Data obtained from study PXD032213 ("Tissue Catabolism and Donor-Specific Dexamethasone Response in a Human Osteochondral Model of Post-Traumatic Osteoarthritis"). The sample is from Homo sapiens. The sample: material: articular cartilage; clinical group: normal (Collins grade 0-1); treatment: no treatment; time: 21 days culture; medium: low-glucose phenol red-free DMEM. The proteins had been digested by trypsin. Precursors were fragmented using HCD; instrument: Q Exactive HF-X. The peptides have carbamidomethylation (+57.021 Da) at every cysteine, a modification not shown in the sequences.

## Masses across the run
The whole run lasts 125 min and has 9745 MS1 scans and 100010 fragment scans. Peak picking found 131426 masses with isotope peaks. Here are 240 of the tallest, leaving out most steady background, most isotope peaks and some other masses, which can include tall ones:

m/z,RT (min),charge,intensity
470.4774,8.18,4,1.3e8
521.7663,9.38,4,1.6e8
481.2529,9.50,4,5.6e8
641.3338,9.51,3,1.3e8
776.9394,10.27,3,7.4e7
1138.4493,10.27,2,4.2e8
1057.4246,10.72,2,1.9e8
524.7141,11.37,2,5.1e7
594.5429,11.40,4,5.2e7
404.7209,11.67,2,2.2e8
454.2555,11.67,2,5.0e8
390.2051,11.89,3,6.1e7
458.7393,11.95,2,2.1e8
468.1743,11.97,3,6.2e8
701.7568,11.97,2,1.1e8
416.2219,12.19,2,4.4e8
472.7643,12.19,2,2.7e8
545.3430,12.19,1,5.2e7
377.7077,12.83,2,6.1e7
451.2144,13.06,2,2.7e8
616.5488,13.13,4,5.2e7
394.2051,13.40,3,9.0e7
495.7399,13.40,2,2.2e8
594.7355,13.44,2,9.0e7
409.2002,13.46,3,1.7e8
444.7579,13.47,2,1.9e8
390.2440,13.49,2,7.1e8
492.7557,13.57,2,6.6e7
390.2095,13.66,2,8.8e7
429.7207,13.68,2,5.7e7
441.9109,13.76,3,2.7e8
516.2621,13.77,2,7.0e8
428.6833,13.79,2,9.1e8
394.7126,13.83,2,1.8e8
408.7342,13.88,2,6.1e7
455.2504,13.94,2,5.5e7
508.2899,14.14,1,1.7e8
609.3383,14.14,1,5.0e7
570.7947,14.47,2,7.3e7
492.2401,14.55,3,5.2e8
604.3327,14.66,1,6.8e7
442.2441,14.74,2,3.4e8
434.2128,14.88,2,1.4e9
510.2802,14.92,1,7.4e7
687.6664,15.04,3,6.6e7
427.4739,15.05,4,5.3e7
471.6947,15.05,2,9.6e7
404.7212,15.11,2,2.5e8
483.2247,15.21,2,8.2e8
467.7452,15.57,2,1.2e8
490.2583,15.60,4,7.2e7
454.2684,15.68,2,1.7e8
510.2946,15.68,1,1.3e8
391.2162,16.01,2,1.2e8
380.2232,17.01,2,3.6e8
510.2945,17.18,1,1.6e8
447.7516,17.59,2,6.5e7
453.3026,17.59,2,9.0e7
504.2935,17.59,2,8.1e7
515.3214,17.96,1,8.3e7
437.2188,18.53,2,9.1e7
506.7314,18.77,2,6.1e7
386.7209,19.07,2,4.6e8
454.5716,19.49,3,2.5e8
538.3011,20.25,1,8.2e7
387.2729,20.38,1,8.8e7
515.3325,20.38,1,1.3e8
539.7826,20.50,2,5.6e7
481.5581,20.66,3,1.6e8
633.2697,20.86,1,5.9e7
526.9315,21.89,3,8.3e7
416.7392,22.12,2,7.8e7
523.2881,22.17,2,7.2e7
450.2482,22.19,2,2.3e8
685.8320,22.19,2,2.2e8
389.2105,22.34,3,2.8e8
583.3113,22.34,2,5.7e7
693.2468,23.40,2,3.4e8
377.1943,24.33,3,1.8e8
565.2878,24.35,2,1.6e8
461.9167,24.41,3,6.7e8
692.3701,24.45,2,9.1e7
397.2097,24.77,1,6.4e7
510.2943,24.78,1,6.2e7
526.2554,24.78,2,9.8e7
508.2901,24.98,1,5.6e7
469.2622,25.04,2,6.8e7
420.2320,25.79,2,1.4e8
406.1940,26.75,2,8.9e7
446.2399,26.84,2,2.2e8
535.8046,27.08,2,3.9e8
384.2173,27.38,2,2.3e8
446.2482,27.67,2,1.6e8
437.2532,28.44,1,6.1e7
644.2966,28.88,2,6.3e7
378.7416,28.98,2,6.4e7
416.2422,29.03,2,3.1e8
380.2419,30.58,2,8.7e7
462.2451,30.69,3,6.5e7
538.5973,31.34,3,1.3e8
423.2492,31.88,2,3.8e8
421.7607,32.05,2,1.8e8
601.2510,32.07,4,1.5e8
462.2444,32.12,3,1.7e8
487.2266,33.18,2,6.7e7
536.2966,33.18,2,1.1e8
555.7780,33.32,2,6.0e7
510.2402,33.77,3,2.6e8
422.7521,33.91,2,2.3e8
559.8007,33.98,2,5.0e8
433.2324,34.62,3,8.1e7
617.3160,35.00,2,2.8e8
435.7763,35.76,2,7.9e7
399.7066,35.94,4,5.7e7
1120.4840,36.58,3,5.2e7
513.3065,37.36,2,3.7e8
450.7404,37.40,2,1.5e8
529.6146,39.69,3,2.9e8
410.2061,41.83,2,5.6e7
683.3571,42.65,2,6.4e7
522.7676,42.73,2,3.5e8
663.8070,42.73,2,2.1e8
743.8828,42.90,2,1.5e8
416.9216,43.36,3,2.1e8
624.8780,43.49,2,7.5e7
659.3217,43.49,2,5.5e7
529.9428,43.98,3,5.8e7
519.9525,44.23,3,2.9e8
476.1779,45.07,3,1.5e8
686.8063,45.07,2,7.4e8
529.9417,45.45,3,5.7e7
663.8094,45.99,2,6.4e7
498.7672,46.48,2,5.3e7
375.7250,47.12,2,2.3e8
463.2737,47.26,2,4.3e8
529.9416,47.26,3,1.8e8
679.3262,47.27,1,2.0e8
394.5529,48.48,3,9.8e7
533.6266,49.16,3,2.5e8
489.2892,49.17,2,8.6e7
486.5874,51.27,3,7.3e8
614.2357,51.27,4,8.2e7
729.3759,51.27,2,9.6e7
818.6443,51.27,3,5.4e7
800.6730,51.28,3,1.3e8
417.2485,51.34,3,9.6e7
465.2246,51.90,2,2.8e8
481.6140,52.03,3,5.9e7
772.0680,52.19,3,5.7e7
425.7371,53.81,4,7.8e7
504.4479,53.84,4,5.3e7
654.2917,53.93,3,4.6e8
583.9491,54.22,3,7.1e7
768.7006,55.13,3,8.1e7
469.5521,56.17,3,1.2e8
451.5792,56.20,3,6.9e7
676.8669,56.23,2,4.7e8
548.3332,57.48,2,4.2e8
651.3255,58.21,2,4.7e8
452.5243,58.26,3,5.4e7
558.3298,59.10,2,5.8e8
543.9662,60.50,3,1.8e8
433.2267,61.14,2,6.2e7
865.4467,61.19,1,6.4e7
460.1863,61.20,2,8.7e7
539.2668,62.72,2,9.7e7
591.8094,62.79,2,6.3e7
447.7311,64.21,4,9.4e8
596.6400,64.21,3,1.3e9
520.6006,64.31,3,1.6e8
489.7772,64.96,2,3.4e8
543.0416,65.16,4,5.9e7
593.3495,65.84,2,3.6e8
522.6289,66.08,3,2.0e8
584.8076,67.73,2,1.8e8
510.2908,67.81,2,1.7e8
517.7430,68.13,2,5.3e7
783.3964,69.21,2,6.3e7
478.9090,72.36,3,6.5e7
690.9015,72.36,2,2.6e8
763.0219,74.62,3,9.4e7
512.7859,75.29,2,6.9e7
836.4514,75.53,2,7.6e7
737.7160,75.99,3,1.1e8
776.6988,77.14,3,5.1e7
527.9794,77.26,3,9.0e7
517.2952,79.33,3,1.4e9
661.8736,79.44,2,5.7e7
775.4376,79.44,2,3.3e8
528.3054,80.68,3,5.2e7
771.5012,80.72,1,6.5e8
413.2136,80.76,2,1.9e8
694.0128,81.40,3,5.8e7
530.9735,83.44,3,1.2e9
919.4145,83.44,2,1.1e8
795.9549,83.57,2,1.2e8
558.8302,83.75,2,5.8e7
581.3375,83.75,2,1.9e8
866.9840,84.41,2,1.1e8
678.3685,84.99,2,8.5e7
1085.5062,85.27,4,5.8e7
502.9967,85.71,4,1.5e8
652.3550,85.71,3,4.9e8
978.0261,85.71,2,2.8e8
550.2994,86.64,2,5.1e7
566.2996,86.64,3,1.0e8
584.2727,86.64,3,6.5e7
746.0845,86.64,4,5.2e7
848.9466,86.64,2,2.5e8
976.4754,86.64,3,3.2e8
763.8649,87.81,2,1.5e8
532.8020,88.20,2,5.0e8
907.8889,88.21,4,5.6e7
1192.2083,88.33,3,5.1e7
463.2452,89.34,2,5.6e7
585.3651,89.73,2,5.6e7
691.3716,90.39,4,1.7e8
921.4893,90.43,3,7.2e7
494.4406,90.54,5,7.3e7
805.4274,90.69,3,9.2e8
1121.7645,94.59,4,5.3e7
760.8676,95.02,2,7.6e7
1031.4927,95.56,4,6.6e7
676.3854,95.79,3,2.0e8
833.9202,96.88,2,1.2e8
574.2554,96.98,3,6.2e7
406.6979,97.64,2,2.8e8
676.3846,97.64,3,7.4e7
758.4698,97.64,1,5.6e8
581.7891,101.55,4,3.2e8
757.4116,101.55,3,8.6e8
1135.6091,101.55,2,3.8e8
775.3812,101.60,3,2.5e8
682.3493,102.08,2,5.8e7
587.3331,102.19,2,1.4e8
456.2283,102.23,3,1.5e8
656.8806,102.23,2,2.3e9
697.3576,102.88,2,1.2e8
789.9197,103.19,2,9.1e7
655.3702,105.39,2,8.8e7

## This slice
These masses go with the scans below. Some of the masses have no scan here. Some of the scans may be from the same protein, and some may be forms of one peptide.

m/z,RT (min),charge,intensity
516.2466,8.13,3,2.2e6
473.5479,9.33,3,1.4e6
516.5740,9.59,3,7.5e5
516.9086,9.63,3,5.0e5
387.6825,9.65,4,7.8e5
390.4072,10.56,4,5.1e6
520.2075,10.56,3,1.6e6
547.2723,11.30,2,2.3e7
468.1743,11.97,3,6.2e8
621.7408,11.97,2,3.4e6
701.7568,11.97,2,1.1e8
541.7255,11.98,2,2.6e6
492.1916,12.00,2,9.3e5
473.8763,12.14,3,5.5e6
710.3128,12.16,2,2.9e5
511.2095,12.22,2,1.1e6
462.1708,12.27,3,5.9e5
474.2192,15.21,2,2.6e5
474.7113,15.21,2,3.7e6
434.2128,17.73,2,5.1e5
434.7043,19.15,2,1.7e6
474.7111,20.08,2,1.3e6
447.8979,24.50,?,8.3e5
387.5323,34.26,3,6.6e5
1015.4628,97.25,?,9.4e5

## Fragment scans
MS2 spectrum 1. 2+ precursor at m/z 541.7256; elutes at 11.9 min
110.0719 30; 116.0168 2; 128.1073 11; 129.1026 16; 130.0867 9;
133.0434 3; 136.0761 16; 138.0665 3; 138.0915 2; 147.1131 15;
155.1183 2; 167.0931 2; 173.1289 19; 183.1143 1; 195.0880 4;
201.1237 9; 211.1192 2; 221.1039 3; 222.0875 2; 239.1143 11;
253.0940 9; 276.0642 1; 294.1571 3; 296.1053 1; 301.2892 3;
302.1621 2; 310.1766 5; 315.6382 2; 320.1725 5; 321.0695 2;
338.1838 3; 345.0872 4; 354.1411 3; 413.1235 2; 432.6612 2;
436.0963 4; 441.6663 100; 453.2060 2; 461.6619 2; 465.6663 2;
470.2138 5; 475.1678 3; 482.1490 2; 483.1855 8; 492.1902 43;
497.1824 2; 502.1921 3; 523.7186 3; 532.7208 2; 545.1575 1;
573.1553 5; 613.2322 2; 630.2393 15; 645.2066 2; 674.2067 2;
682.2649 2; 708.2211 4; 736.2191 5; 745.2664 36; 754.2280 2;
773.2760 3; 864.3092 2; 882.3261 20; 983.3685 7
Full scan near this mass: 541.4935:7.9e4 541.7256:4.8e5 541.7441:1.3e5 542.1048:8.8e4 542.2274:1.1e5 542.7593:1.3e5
Match: VTHDCCYK - very high
Protein: Phospholipase A2, membrane associated (PLA2G2A, P14555)
Identified fragments:
110.07  Imm-H
129.10  y(1)-H2O
130.09  y(1)-NH3
133.04  Imm-C(cam)
136.08  Imm-Y
147.11  y(1)
173.13  a(2)
183.11  b(2)-H2O
201.12  b(2)
211.12  internal TH-CO
221.10  internal TH-H2O
239.11  internal TH
253.09  internal HD
276.06  internal DC
310.18  y(2)
320.17  b(3)-H2O
321.07  internal CC
338.18  b(3)
354.14  internal THD
413.12  internal HDC
432.66  y(6)-H2O++
436.10  internal DCC
441.67  y(6)++
453.21  b(4)
483.19  y(7)-H2O++
492.19  y(7)++
532.72  p-H2O++
573.16  internal HDCC
630.24  y(4)
745.27  y(5)
773.28  b(6)
864.31  y(6)-H2O
882.33  y(6)
983.37  y(7)

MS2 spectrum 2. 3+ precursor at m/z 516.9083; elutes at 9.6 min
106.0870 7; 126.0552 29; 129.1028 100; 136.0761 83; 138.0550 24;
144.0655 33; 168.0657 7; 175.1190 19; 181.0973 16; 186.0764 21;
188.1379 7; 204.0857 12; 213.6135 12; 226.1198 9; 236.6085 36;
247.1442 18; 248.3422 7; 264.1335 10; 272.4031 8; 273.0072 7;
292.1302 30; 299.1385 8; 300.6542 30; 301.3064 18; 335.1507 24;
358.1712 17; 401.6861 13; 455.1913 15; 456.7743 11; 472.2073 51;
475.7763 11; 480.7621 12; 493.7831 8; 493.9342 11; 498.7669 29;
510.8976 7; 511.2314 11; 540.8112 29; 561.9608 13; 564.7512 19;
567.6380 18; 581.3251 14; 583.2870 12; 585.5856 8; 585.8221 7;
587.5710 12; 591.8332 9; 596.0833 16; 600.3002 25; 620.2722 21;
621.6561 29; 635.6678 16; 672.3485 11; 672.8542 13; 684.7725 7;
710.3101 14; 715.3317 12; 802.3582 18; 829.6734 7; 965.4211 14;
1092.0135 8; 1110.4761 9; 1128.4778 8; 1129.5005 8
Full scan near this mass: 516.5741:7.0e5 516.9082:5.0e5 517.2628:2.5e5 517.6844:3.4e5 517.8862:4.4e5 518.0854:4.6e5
Match: KYQYYSN(deam)KHCR picked at isotope +1 - high
Protein: Phospholipase A2, membrane associated (PLA2G2A, P14555)
Identified fragments:
136.08  Imm-Y
175.12  y(1)
236.61  y(3)++
300.65  y(4)++
335.15  y(2)
358.17  y(5)++
401.69  y(6)++
455.19  internal YQY
472.21  y(3)
510.90  p-NH3+++
511.23  p-NH3+++ isotope
564.75  y(8)++
583.29  b(4)
600.30  y(4)
620.27  y(9)-NH3++
710.31  y(10)++
715.33  y(5)
802.36  y(6)
965.42  y(7)
1110.48  y(8)-H2O
1128.48  y(8)

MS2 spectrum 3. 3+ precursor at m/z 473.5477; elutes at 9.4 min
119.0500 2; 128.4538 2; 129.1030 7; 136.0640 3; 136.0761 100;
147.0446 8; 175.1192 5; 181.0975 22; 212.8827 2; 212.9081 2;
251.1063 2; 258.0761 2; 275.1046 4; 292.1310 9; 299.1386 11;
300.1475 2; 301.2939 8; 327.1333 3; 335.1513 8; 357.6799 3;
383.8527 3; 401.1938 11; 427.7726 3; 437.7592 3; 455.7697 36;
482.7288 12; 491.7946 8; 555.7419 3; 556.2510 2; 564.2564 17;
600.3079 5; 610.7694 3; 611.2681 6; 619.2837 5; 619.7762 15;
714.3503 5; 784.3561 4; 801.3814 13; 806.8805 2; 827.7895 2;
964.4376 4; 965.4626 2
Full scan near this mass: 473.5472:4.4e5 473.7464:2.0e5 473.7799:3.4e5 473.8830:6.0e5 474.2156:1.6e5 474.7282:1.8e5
Match: YQYYSNKHCR - high
Protein: Phospholipase A2, membrane associated (PLA2G2A, P14555)
Identified fragments:
136.08  Imm-Y
175.12  y(1)
251.11  internal YS
275.10  b(2)-NH3
292.13  b(2)
299.14  internal YY-CO
327.13  internal YY
335.15  y(2)
357.68  y(5)++
401.19  y(6)++
482.73  y(7)++
555.74  y(8)-NH3++
564.26  y(8)++
600.31  y(4)
619.28  y(9)-H2O++
619.78  y(9)-NH3++
714.35  y(5)
784.36  y(6)-NH3
801.38  y(6)
964.44  y(7)

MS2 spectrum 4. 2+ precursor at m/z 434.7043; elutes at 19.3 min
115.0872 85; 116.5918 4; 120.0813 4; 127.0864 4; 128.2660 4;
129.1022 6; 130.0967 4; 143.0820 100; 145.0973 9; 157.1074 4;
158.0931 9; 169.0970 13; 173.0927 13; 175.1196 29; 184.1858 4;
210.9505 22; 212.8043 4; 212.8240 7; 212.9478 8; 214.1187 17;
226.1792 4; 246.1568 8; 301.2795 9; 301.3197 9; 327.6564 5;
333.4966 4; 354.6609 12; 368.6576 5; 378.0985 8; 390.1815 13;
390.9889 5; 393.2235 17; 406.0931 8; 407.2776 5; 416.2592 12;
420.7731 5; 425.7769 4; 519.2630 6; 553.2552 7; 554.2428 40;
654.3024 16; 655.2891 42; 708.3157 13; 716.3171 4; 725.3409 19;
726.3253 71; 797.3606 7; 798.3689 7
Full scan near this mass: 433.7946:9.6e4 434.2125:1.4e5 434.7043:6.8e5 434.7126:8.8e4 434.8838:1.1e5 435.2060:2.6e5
Match: no confident match

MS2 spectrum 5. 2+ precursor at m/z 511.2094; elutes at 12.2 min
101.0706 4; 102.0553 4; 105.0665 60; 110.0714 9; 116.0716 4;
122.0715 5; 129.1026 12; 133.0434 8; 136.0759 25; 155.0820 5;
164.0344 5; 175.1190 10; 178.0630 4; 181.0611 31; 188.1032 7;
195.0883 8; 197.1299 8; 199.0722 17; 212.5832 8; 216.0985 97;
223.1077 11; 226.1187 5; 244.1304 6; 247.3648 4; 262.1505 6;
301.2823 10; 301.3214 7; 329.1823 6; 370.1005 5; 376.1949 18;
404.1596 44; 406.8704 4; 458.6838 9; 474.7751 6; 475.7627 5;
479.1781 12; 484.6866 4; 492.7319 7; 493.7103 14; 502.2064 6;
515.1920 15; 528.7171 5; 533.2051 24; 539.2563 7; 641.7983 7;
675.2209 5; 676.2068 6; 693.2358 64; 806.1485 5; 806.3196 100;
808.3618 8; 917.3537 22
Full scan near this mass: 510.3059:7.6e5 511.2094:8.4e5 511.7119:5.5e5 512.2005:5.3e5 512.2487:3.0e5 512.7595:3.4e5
Match: SQLCECD(-h2o)K - high
Protein: Phospholipase A2, membrane associated (PLA2G2A, P14555)
Identified fragments:
101.07  Imm-Q
102.06  Imm-E
129.10  y(1)-H2O
133.04  Imm-C(cam)
188.10  a(2)
199.07  b(2)-NH3
216.10  b(2)
226.12  y(2)-H2O
244.13  y(2)
329.18  b(3)
404.16  y(3)
458.68  y(7)-H2O++
502.21  p-H2O++
515.19  y(4)-H2O
533.21  y(4)
675.22  y(5)-H2O
676.21  y(5)-NH3
693.24  y(5)
806.32  y(6)
917.35  y(7)-NH3

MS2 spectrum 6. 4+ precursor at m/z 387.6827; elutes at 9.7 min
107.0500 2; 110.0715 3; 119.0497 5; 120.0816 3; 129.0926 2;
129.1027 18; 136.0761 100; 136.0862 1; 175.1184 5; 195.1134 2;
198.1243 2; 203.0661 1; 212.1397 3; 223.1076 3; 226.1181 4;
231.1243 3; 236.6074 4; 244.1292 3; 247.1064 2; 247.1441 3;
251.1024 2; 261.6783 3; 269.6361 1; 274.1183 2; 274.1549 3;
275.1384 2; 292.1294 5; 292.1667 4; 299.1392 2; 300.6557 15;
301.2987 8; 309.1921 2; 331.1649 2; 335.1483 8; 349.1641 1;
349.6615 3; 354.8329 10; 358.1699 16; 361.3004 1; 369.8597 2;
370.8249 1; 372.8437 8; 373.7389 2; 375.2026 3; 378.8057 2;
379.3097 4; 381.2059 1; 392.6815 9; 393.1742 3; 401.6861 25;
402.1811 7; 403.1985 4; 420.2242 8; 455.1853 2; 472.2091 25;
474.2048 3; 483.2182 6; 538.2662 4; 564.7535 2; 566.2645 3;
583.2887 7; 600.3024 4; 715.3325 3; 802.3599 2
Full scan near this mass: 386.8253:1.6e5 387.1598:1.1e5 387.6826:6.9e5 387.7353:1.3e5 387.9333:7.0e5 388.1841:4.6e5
Against scan 3, this peptide measures about 129.08 Da heavier. The peaks in common include that scan's y(1), y(2) and y(4).
Match: KYQYYSN(deam)KHCR - very high
Protein: Phospholipase A2, membrane associated (PLA2G2A, P14555)
Identified fragments:
110.07  Imm-H
136.08  Imm-Y
175.12  y(1)
203.07  internal SN(deam)
223.11  internal YS-CO
236.61  y(3)++
244.13  internal N(deam)K
251.10  internal YS
274.15  b(2)-H2O
275.14  b(2)-NH3
292.13  internal YQ
292.17  b(2)
300.66  y(4)++
335.15  y(2)
349.66  y(5)-NH3++
358.17  y(5)++
392.68  y(6)-H2O++
393.17  y(6)-NH3++
401.69  y(6)++
403.20  b(3)-NH3
420.22  b(3)
455.19  y(3)-NH3
472.21  y(3)
474.20  y(7)-H2O++
483.22  y(7)++
564.75  y(8)++
566.26  b(4)-NH3
583.29  b(4)
600.30  y(4)
715.33  y(5)
802.36  y(6)

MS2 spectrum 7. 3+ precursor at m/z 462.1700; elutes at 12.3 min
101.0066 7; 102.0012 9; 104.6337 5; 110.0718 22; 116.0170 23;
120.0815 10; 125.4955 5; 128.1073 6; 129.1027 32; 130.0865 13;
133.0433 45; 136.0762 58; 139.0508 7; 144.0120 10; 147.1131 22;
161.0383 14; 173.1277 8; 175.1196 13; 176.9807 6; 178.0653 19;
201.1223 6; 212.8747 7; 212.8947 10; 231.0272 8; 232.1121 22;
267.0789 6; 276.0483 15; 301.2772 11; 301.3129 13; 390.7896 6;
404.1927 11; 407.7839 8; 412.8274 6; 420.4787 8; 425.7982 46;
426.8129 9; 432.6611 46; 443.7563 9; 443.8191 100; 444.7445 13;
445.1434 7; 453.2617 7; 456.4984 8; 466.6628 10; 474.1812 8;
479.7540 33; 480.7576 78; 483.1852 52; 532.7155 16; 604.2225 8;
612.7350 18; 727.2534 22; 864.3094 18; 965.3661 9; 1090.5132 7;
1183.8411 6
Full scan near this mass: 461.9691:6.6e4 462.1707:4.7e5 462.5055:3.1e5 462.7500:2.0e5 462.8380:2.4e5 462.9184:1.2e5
Match: CCVTHD(-h2o)CCYK - high
Protein: Phospholipase A2, membrane associated (PLA2G2A, P14555)
Identified fragments:
110.07  Imm-H
129.10  y(1)-H2O
130.09  y(1)-NH3
133.04  a(1)
136.08  Imm-Y
147.11  y(1)
432.66  y(6)++
456.50  p-NH3+++
474.18  y(7)-H2O++
483.19  y(7)++
532.72  y(8)++
604.22  y(9)-NH3++
612.74  y(9)++
727.25  y(5)
864.31  y(6)
965.37  y(7)

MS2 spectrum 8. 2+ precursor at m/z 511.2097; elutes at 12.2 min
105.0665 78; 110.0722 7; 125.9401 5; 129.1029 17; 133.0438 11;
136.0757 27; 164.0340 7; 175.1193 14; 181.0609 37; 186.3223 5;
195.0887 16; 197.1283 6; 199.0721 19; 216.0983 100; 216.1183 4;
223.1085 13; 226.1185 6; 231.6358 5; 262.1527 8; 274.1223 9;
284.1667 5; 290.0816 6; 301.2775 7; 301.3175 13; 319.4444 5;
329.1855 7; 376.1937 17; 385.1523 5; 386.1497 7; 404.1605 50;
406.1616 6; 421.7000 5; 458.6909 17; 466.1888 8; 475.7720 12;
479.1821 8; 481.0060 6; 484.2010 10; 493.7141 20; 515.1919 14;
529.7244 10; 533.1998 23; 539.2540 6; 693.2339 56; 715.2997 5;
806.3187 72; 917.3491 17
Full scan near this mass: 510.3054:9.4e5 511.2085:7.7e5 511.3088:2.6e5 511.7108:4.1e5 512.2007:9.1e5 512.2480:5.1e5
Same precursor as scan 5 and at about the same time. The peaks in common include scan 5's b(2), b(3), y(3), y(4), y(5) and y(6).
Match: SQLCECD(-h2o)K - high
Protein: Phospholipase A2, membrane associated (PLA2G2A, P14555)
Identified fragments:
129.10  y(1)-H2O
133.04  Imm-C(cam)
199.07  b(2)-NH3
216.10  b(2)
226.12  y(2)-H2O
274.12  internal LC
290.08  internal CE
329.19  b(3)
386.15  y(3)-H2O
404.16  y(3)
458.69  y(7)-H2O++
515.19  y(4)-H2O
533.20  y(4)
693.23  y(5)
806.32  y(6)
917.35  y(7)-NH3

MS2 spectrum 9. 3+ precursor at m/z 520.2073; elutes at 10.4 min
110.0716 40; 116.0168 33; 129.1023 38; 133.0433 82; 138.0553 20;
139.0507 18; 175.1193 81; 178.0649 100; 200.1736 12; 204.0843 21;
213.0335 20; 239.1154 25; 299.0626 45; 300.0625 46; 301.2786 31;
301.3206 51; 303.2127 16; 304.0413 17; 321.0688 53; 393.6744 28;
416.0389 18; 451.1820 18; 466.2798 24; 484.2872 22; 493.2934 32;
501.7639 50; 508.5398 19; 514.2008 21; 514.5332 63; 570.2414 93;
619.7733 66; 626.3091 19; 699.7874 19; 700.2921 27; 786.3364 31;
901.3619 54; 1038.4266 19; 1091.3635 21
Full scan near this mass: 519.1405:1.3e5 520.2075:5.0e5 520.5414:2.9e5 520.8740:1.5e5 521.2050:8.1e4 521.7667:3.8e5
Against scan 7, this peptide measures about 174.11 Da heavier. Moved by the same mass, divided by the ion's charge: scan 7's y(5) to 901.36 (y(6) here), y(6) to 1038.43 (y(7) here), y(7)++ to 570.24 (y(8)++ here), y(8)++ to 619.77 (y(9)++ here), y(9)++ to 699.79 (y(10)++ here).
Match: CCVTHDCCYKR - very high
Protein: Phospholipase A2, membrane associated (PLA2G2A, P14555)
Identified fragments:
110.07  Imm-H
133.04  a(1)
175.12  y(1)
239.12  internal TH
303.21  y(2)
321.07  b(2)
393.67  y(5)++
451.18  y(6)++
466.28  y(3)
514.20  p-H2O+++
514.53  p-NH3+++
570.24  y(8)++
619.77  y(9)++
626.31  y(4)
699.79  y(10)++
700.29  y(10)++ isotope
786.34  y(5)
901.36  y(6)
1038.43  y(7)

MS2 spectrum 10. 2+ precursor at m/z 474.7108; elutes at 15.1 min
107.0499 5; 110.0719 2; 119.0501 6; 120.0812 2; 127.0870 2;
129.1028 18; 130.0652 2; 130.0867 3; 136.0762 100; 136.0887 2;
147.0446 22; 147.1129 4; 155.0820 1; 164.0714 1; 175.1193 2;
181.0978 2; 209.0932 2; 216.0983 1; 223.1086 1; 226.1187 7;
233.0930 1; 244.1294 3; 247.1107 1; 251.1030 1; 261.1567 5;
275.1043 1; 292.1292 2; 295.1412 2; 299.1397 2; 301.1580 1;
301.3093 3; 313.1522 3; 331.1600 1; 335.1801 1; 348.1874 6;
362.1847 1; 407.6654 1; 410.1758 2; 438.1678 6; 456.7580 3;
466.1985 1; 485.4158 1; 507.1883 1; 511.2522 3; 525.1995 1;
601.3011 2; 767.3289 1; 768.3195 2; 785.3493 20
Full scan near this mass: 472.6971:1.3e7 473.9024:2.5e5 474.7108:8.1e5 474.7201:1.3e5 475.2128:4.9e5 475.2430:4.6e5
Match: YQ(-nh3)YYSNK - low
Protein: Phospholipase A2, membrane associated (PLA2G2A, P14555), if the peptide is right
Identified fragments:
129.10  y(1)-H2O
130.09  y(1)-NH3
136.08  Imm-Y
147.11  y(1)
223.11  internal YS-CO
233.09  internal YS-H2O
244.13  y(2)-NH3
247.11  a(2)
251.10  internal YS
261.16  y(2)
275.10  b(2)
331.16  y(3)-NH3
348.19  y(3)
410.18  a(3)
438.17  b(3)
466.20  p-NH3++
511.25  y(4)
525.20  internal Q(-nh3)YYS
768.32  y(6)-NH3
785.35  y(6)

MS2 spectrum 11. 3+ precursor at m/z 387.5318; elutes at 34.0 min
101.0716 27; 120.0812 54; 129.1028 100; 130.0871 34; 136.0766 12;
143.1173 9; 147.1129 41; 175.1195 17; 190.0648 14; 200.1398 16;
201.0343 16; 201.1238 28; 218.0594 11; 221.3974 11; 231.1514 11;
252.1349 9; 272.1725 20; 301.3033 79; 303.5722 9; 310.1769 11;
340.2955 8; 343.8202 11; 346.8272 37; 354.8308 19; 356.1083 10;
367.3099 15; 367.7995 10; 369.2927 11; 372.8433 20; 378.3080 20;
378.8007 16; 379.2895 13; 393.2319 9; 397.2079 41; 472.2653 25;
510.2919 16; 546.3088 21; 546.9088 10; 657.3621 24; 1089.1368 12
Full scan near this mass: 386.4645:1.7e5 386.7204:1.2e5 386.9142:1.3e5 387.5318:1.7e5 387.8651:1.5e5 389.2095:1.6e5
Match: GCGTKFLSYK - very high
Protein: Phospholipase A2, membrane associated (PLA2G2A, P14555)
Identified fragments:
120.08  Imm-F
129.10  y(1)-H2O
130.09  y(1)-NH3
136.08  Imm-Y
147.11  y(1)
190.06  a(2)
218.06  b(2)
310.18  y(2)
393.23  y(6)++
397.21  y(3)
472.27  y(8)++
510.29  y(4)
657.36  y(5)

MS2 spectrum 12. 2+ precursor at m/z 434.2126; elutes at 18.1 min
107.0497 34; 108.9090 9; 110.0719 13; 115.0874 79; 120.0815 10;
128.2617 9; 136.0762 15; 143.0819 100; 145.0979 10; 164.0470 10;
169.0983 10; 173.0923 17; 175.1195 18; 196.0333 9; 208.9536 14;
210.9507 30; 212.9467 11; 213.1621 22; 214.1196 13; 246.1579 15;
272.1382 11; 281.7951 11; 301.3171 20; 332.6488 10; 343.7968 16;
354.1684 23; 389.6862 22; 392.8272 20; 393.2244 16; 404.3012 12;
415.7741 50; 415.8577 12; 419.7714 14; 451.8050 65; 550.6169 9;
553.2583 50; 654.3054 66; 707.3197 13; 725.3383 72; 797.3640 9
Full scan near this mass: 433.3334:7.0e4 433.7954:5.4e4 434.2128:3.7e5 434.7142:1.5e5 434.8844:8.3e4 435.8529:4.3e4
Match: AAATCFAR - very high
Protein: Phospholipase A2, membrane associated (PLA2G2A, P14555)
Identified fragments:
115.09  a(2)
120.08  Imm-F
143.08  b(2)
145.10  internal AT-CO
173.09  internal AT
175.12  y(1)
214.12  b(3)
246.16  y(2)
354.17  y(6)-H2O++
389.69  y(7)-H2O++
393.22  y(3)
553.26  y(4)
654.31  y(5)
725.34  y(6)

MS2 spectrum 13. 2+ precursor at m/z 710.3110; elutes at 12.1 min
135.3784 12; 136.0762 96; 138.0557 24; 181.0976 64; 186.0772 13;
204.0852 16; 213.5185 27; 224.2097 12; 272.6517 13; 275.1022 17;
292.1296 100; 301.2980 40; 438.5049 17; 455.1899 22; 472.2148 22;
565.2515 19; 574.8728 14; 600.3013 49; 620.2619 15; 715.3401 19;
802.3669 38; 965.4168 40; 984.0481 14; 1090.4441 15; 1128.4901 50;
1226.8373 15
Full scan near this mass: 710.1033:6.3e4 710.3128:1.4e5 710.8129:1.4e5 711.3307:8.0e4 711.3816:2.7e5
Against scan 3, this peptide measures about 0.99 Da heavier. Recurring here: that scan's b(2) and y(4). Shifted by that mass: scan 3's y(5) to 715.34, y(6) to 802.37, y(7) to 965.42.
Match: YQYYSN(deam)KHCR - very high
Protein: Phospholipase A2, membrane associated (PLA2G2A, P14555)
Identified fragments:
136.08  Imm-Y
275.10  b(2)-NH3
292.13  b(2)
455.19  b(3)
472.21  y(3)
600.30  y(4)
620.26  y(9)-NH3++
715.34  y(5)
802.37  y(6)
965.42  y(7)
1128.49  y(8)

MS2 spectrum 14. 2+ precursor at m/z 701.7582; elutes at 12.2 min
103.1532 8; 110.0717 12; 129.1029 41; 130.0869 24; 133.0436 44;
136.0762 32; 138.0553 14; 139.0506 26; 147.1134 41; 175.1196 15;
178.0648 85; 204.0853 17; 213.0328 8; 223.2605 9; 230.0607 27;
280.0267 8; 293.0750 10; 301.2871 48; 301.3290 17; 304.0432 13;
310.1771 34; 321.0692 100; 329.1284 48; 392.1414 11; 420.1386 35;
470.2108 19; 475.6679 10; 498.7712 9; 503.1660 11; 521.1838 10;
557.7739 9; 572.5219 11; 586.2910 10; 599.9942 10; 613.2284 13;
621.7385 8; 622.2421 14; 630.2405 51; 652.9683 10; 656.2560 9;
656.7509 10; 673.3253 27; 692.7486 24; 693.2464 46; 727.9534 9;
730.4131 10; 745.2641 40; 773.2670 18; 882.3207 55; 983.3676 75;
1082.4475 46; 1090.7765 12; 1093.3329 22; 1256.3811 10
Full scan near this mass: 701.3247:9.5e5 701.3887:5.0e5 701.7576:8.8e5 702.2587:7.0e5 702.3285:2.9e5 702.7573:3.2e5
Against scan 7, the neutral mass is about 18.01 Da heavier. Recurring here: scan 7's y(1). Shifted by that mass, divided by the ion's charge: that scan's y(5) to 745.26, y(6) to 882.32, y(7) to 983.37, y(9)++ to 621.74.
Match: CCVTHDCCYK - very high
Protein: Phospholipase A2, membrane associated (PLA2G2A, P14555)
Identified fragments:
110.07  Imm-H
129.10  y(1)-H2O
130.09  y(1)-NH3
133.04  a(1)
136.08  Imm-Y
147.11  y(1)
293.08  a(2)
310.18  y(2)
321.07  b(2)
392.14  a(3)
420.14  b(3)
470.21  y(3)
503.17  b(4)-H2O
521.18  b(4)
613.23  y(9)-NH3++
621.74  y(9)++
630.24  y(4)
692.75  p-H2O++
693.25  p-NH3++
745.26  y(5)
773.27  b(6)
882.32  y(6)
983.37  y(7)
1082.45  y(8)
1093.33  b(8)
1256.38  b(9)

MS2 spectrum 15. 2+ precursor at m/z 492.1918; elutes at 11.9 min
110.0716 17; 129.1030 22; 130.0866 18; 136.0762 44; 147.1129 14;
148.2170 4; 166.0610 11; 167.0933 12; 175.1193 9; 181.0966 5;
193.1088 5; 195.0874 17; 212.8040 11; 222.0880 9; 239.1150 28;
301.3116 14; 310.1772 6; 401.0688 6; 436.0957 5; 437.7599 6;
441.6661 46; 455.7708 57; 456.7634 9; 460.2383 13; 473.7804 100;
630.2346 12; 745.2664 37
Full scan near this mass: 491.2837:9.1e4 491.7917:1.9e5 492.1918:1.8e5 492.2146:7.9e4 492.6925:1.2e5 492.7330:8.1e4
Against scan 1, the neutral mass is about 99.07 Da lighter. The two peak together, so the shorter may have broken off the longer in the ion source. Shared peaks include scan 1's y(1), y(2), y(4), y(5) and y(6)++. Moved by the same mass: scan 1's b(3) to 239.12 (b(2) here).
Match: THDCCYK - very high
Protein: Phospholipase A2, membrane associated (PLA2G2A, P14555)
Identified fragments:
110.07  Imm-H
129.10  y(1)-H2O
130.09  y(1)-NH3
136.08  Imm-Y
147.11  y(1)
239.12  b(2)
310.18  y(2)
436.10  internal DCC
441.67  y(6)++
630.23  y(4)
745.27  y(5)

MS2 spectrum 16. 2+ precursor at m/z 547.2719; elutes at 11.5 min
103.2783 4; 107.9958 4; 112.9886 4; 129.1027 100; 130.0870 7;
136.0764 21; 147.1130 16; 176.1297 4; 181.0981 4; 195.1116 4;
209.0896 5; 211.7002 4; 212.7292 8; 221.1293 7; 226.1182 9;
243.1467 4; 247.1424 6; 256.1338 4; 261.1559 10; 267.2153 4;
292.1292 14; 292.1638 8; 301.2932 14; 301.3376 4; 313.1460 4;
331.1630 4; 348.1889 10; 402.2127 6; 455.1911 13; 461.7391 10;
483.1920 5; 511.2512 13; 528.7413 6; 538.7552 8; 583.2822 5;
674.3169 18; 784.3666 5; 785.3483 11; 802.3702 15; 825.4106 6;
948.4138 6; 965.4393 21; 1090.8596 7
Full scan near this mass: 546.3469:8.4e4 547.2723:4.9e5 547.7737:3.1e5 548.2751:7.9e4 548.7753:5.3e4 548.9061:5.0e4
Compared with scan 6, the neutral mass is about 454.17 Da lighter. The peaks in common include that scan's b(2) and b(4). Shifted by that mass, divided by the ion's charge: scan 6's y(5) to 261.16 (y(2) here), y(6) to 348.19 (y(3) here), y(7)++ to 256.13 (y(4)++ here).
Match: KYQYYSNK - very high
Protein: Phospholipase A2, membrane associated (PLA2G2A, P14555)
Identified fragments:
129.10  y(1)-H2O
130.09  y(1)-NH3
136.08  Imm-Y
147.11  y(1)
243.15  y(2)-H2O
256.13  y(4)++
261.16  y(2)
292.13  internal YQ
292.16  b(2)
331.16  y(3)-NH3
348.19  y(3)
402.21  b(3)-H2O
455.19  internal YQY
511.25  y(4)
538.76  p-NH3++
583.28  b(4)
674.32  y(5)
784.37  y(6)-H2O
785.35  y(6)-NH3
802.37  y(6)
948.41  y(7)-NH3
965.44  y(7)

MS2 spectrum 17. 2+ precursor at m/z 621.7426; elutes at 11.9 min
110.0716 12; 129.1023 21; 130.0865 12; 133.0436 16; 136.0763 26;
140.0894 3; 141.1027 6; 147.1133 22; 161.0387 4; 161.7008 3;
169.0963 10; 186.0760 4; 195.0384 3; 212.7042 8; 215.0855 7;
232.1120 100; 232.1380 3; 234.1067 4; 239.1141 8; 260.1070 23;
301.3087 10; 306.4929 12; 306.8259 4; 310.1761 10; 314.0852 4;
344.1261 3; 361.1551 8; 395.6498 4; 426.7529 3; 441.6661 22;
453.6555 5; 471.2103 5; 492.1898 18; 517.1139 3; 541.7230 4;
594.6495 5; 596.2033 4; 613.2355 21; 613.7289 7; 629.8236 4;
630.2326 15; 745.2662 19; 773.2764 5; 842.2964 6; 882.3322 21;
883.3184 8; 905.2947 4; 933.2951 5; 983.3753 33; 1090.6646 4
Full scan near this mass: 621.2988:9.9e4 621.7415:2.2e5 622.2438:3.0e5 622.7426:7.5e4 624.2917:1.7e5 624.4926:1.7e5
Compared with scan 14, this peptide measures about 160.03 Da lighter. The two peak together, so the shorter may have broken off the longer in the ion source. Recurring here: that scan's y(1), y(2), y(4), y(5), y(6) and y(7). Moved by the same mass, divided by the ion's charge: scan 14's b(3) to 260.11 (b(2) here), b(4) to 361.16 (b(3) here), b(6) to 613.24 (b(5) here), b(8) to 933.30 (b(7) here), y(9)++ to 541.72 (y(8)++ here).
Match: CVTHDCCYK - very high
Protein: Phospholipase A2, membrane associated (PLA2G2A, P14555)
Identified fragments:
110.07  Imm-H
129.10  y(1)-H2O
130.09  y(1)-NH3
133.04  a(1)
136.08  Imm-Y
147.11  y(1)
232.11  a(2)
239.11  internal TH
260.11  b(2)
310.18  y(2)
361.16  b(3)
441.67  y(6)++
492.19  y(7)++
541.72  y(8)++
613.24  b(5)
630.23  y(4)
745.27  y(5)
773.28  b(6)
882.33  y(6)
933.30  b(7)
983.38  y(7)

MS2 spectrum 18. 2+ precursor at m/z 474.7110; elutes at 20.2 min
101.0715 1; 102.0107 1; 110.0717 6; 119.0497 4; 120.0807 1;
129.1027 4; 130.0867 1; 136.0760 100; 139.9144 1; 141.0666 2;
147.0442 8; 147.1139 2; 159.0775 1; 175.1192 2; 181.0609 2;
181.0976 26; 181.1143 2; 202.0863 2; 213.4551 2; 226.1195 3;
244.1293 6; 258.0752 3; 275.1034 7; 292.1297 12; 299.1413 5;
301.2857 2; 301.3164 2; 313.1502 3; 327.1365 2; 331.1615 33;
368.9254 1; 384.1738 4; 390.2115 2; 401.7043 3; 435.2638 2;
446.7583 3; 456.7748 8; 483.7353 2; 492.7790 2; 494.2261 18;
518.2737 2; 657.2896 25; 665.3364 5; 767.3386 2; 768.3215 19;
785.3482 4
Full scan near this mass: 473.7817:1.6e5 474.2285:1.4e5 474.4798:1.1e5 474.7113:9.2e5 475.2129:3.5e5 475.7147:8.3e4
Relative to scan 3, the neutral mass is about 470.21 Da lighter. Recurring here: scan 3's b(2). Shifted by that mass: that scan's y(5) to 244.13 (y(2) here), y(6) to 331.16 (y(3) here), y(7) to 494.23 (y(4) here).
Match: YQYYSN(-nh3)K - moderate
Protein: Phospholipase A2, membrane associated (PLA2G2A, P14555), if the peptide is right
Identified fragments:
101.07  Imm-Q
129.10  y(1)-H2O
130.09  y(1)-NH3
136.08  Imm-Y
147.11  y(1)
226.12  y(2)-H2O
244.13  y(2)
275.10  b(2)-NH3
292.13  b(2)
299.14  internal YY-CO
313.15  y(3)-H2O
327.14  internal YY
331.16  y(3)
384.17  y(6)-H2O++
494.23  y(4)
657.29  y(5)
767.34  y(6)-H2O
768.32  y(6)-NH3
785.35  y(6)

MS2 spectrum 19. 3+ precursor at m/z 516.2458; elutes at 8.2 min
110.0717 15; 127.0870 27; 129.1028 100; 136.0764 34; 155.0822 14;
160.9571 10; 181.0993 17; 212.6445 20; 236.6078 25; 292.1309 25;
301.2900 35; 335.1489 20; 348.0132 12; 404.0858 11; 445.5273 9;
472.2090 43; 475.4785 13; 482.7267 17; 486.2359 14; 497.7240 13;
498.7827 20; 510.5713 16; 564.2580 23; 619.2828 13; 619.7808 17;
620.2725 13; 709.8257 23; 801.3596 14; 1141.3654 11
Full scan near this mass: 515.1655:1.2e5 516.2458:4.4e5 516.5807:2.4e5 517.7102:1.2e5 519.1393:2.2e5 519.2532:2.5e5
Against scan 6, the neutral mass is about 0.99 Da lighter. Recurring here: scan 6's y(2), y(3) and y(3)++. Moved by the same mass, divided by the ion's charge: scan 6's y(7)++ to 482.73, y(8)++ to 564.26.
Match: KYQYYSNKHCR - high
Protein: Phospholipase A2, membrane associated (PLA2G2A, P14555)
Identified fragments:
110.07  Imm-H
136.08  Imm-Y
236.61  y(3)++
335.15  y(2)
472.21  y(3)
482.73  y(7)++
510.57  p-NH3+++
564.26  y(8)++
619.28  y(9)-H2O++
619.78  y(9)-NH3++
709.83  y(10)++

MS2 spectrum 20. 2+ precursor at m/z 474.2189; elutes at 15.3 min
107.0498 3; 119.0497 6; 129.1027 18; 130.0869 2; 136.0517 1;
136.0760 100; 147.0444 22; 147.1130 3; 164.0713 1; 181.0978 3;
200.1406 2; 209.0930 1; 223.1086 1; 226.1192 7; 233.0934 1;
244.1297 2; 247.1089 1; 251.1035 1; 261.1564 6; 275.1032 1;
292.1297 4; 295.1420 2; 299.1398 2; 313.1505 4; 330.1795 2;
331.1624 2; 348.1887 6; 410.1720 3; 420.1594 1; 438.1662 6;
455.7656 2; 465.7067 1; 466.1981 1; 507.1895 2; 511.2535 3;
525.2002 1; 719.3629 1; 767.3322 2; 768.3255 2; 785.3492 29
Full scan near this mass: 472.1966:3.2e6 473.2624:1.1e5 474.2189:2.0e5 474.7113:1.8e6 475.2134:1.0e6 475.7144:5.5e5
Match: not identified

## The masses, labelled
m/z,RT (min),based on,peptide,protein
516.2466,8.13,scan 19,KYQYYSNKHCR,PLA2G2A
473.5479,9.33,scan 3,YQYYSNKHCR,PLA2G2A
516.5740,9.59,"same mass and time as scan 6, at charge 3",KYQYYSN(deam)KHCR,PLA2G2A
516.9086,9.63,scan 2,KYQYYSN(deam)KHCR picked at isotope +1,PLA2G2A
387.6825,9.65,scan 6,KYQYYSN(deam)KHCR,PLA2G2A
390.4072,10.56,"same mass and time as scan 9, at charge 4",CCVTHDCCYKR,PLA2G2A
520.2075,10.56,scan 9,CCVTHDCCYKR,PLA2G2A
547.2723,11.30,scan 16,KYQYYSNK,PLA2G2A
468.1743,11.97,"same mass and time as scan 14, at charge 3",CCVTHDCCYK,PLA2G2A
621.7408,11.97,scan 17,CVTHDCCYK,PLA2G2A
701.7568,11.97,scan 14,CCVTHDCCYK,PLA2G2A
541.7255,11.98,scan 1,VTHDCCYK,PLA2G2A
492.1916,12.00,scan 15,THDCCYK,PLA2G2A
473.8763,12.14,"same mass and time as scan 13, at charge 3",YQYYSN(deam)KHCR,PLA2G2A
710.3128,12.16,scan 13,YQYYSN(deam)KHCR,PLA2G2A
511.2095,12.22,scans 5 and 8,SQLCECD(-h2o)K,PLA2G2A
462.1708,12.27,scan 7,CCVTHD(-h2o)CCYK,PLA2G2A
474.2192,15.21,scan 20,unknown,-
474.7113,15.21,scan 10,YQ(-nh3)YYSNK (uncertain),"PLA2G2A, if the peptide is right"
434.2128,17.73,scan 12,AAATCFAR,PLA2G2A
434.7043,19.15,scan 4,unknown,-
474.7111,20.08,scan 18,YQYYSN(-nh3)K (uncertain),"PLA2G2A, if the peptide is right"
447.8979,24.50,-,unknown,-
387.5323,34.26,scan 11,GCGTKFLSYK,PLA2G2A
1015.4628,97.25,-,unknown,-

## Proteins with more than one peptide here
- Scans 1, 2, 3, 5, 6, 7, 8, 9, 11, 12, 13, 14, 15, 16, 17 and 19: 11 peptides of Phospholipase A2, membrane associated (PLA2G2A, P14555). These scans cover residues 63-73, 78-87, 105-120 and 128-138 of its 144 residues. Scans 10 and 18 may belong here too.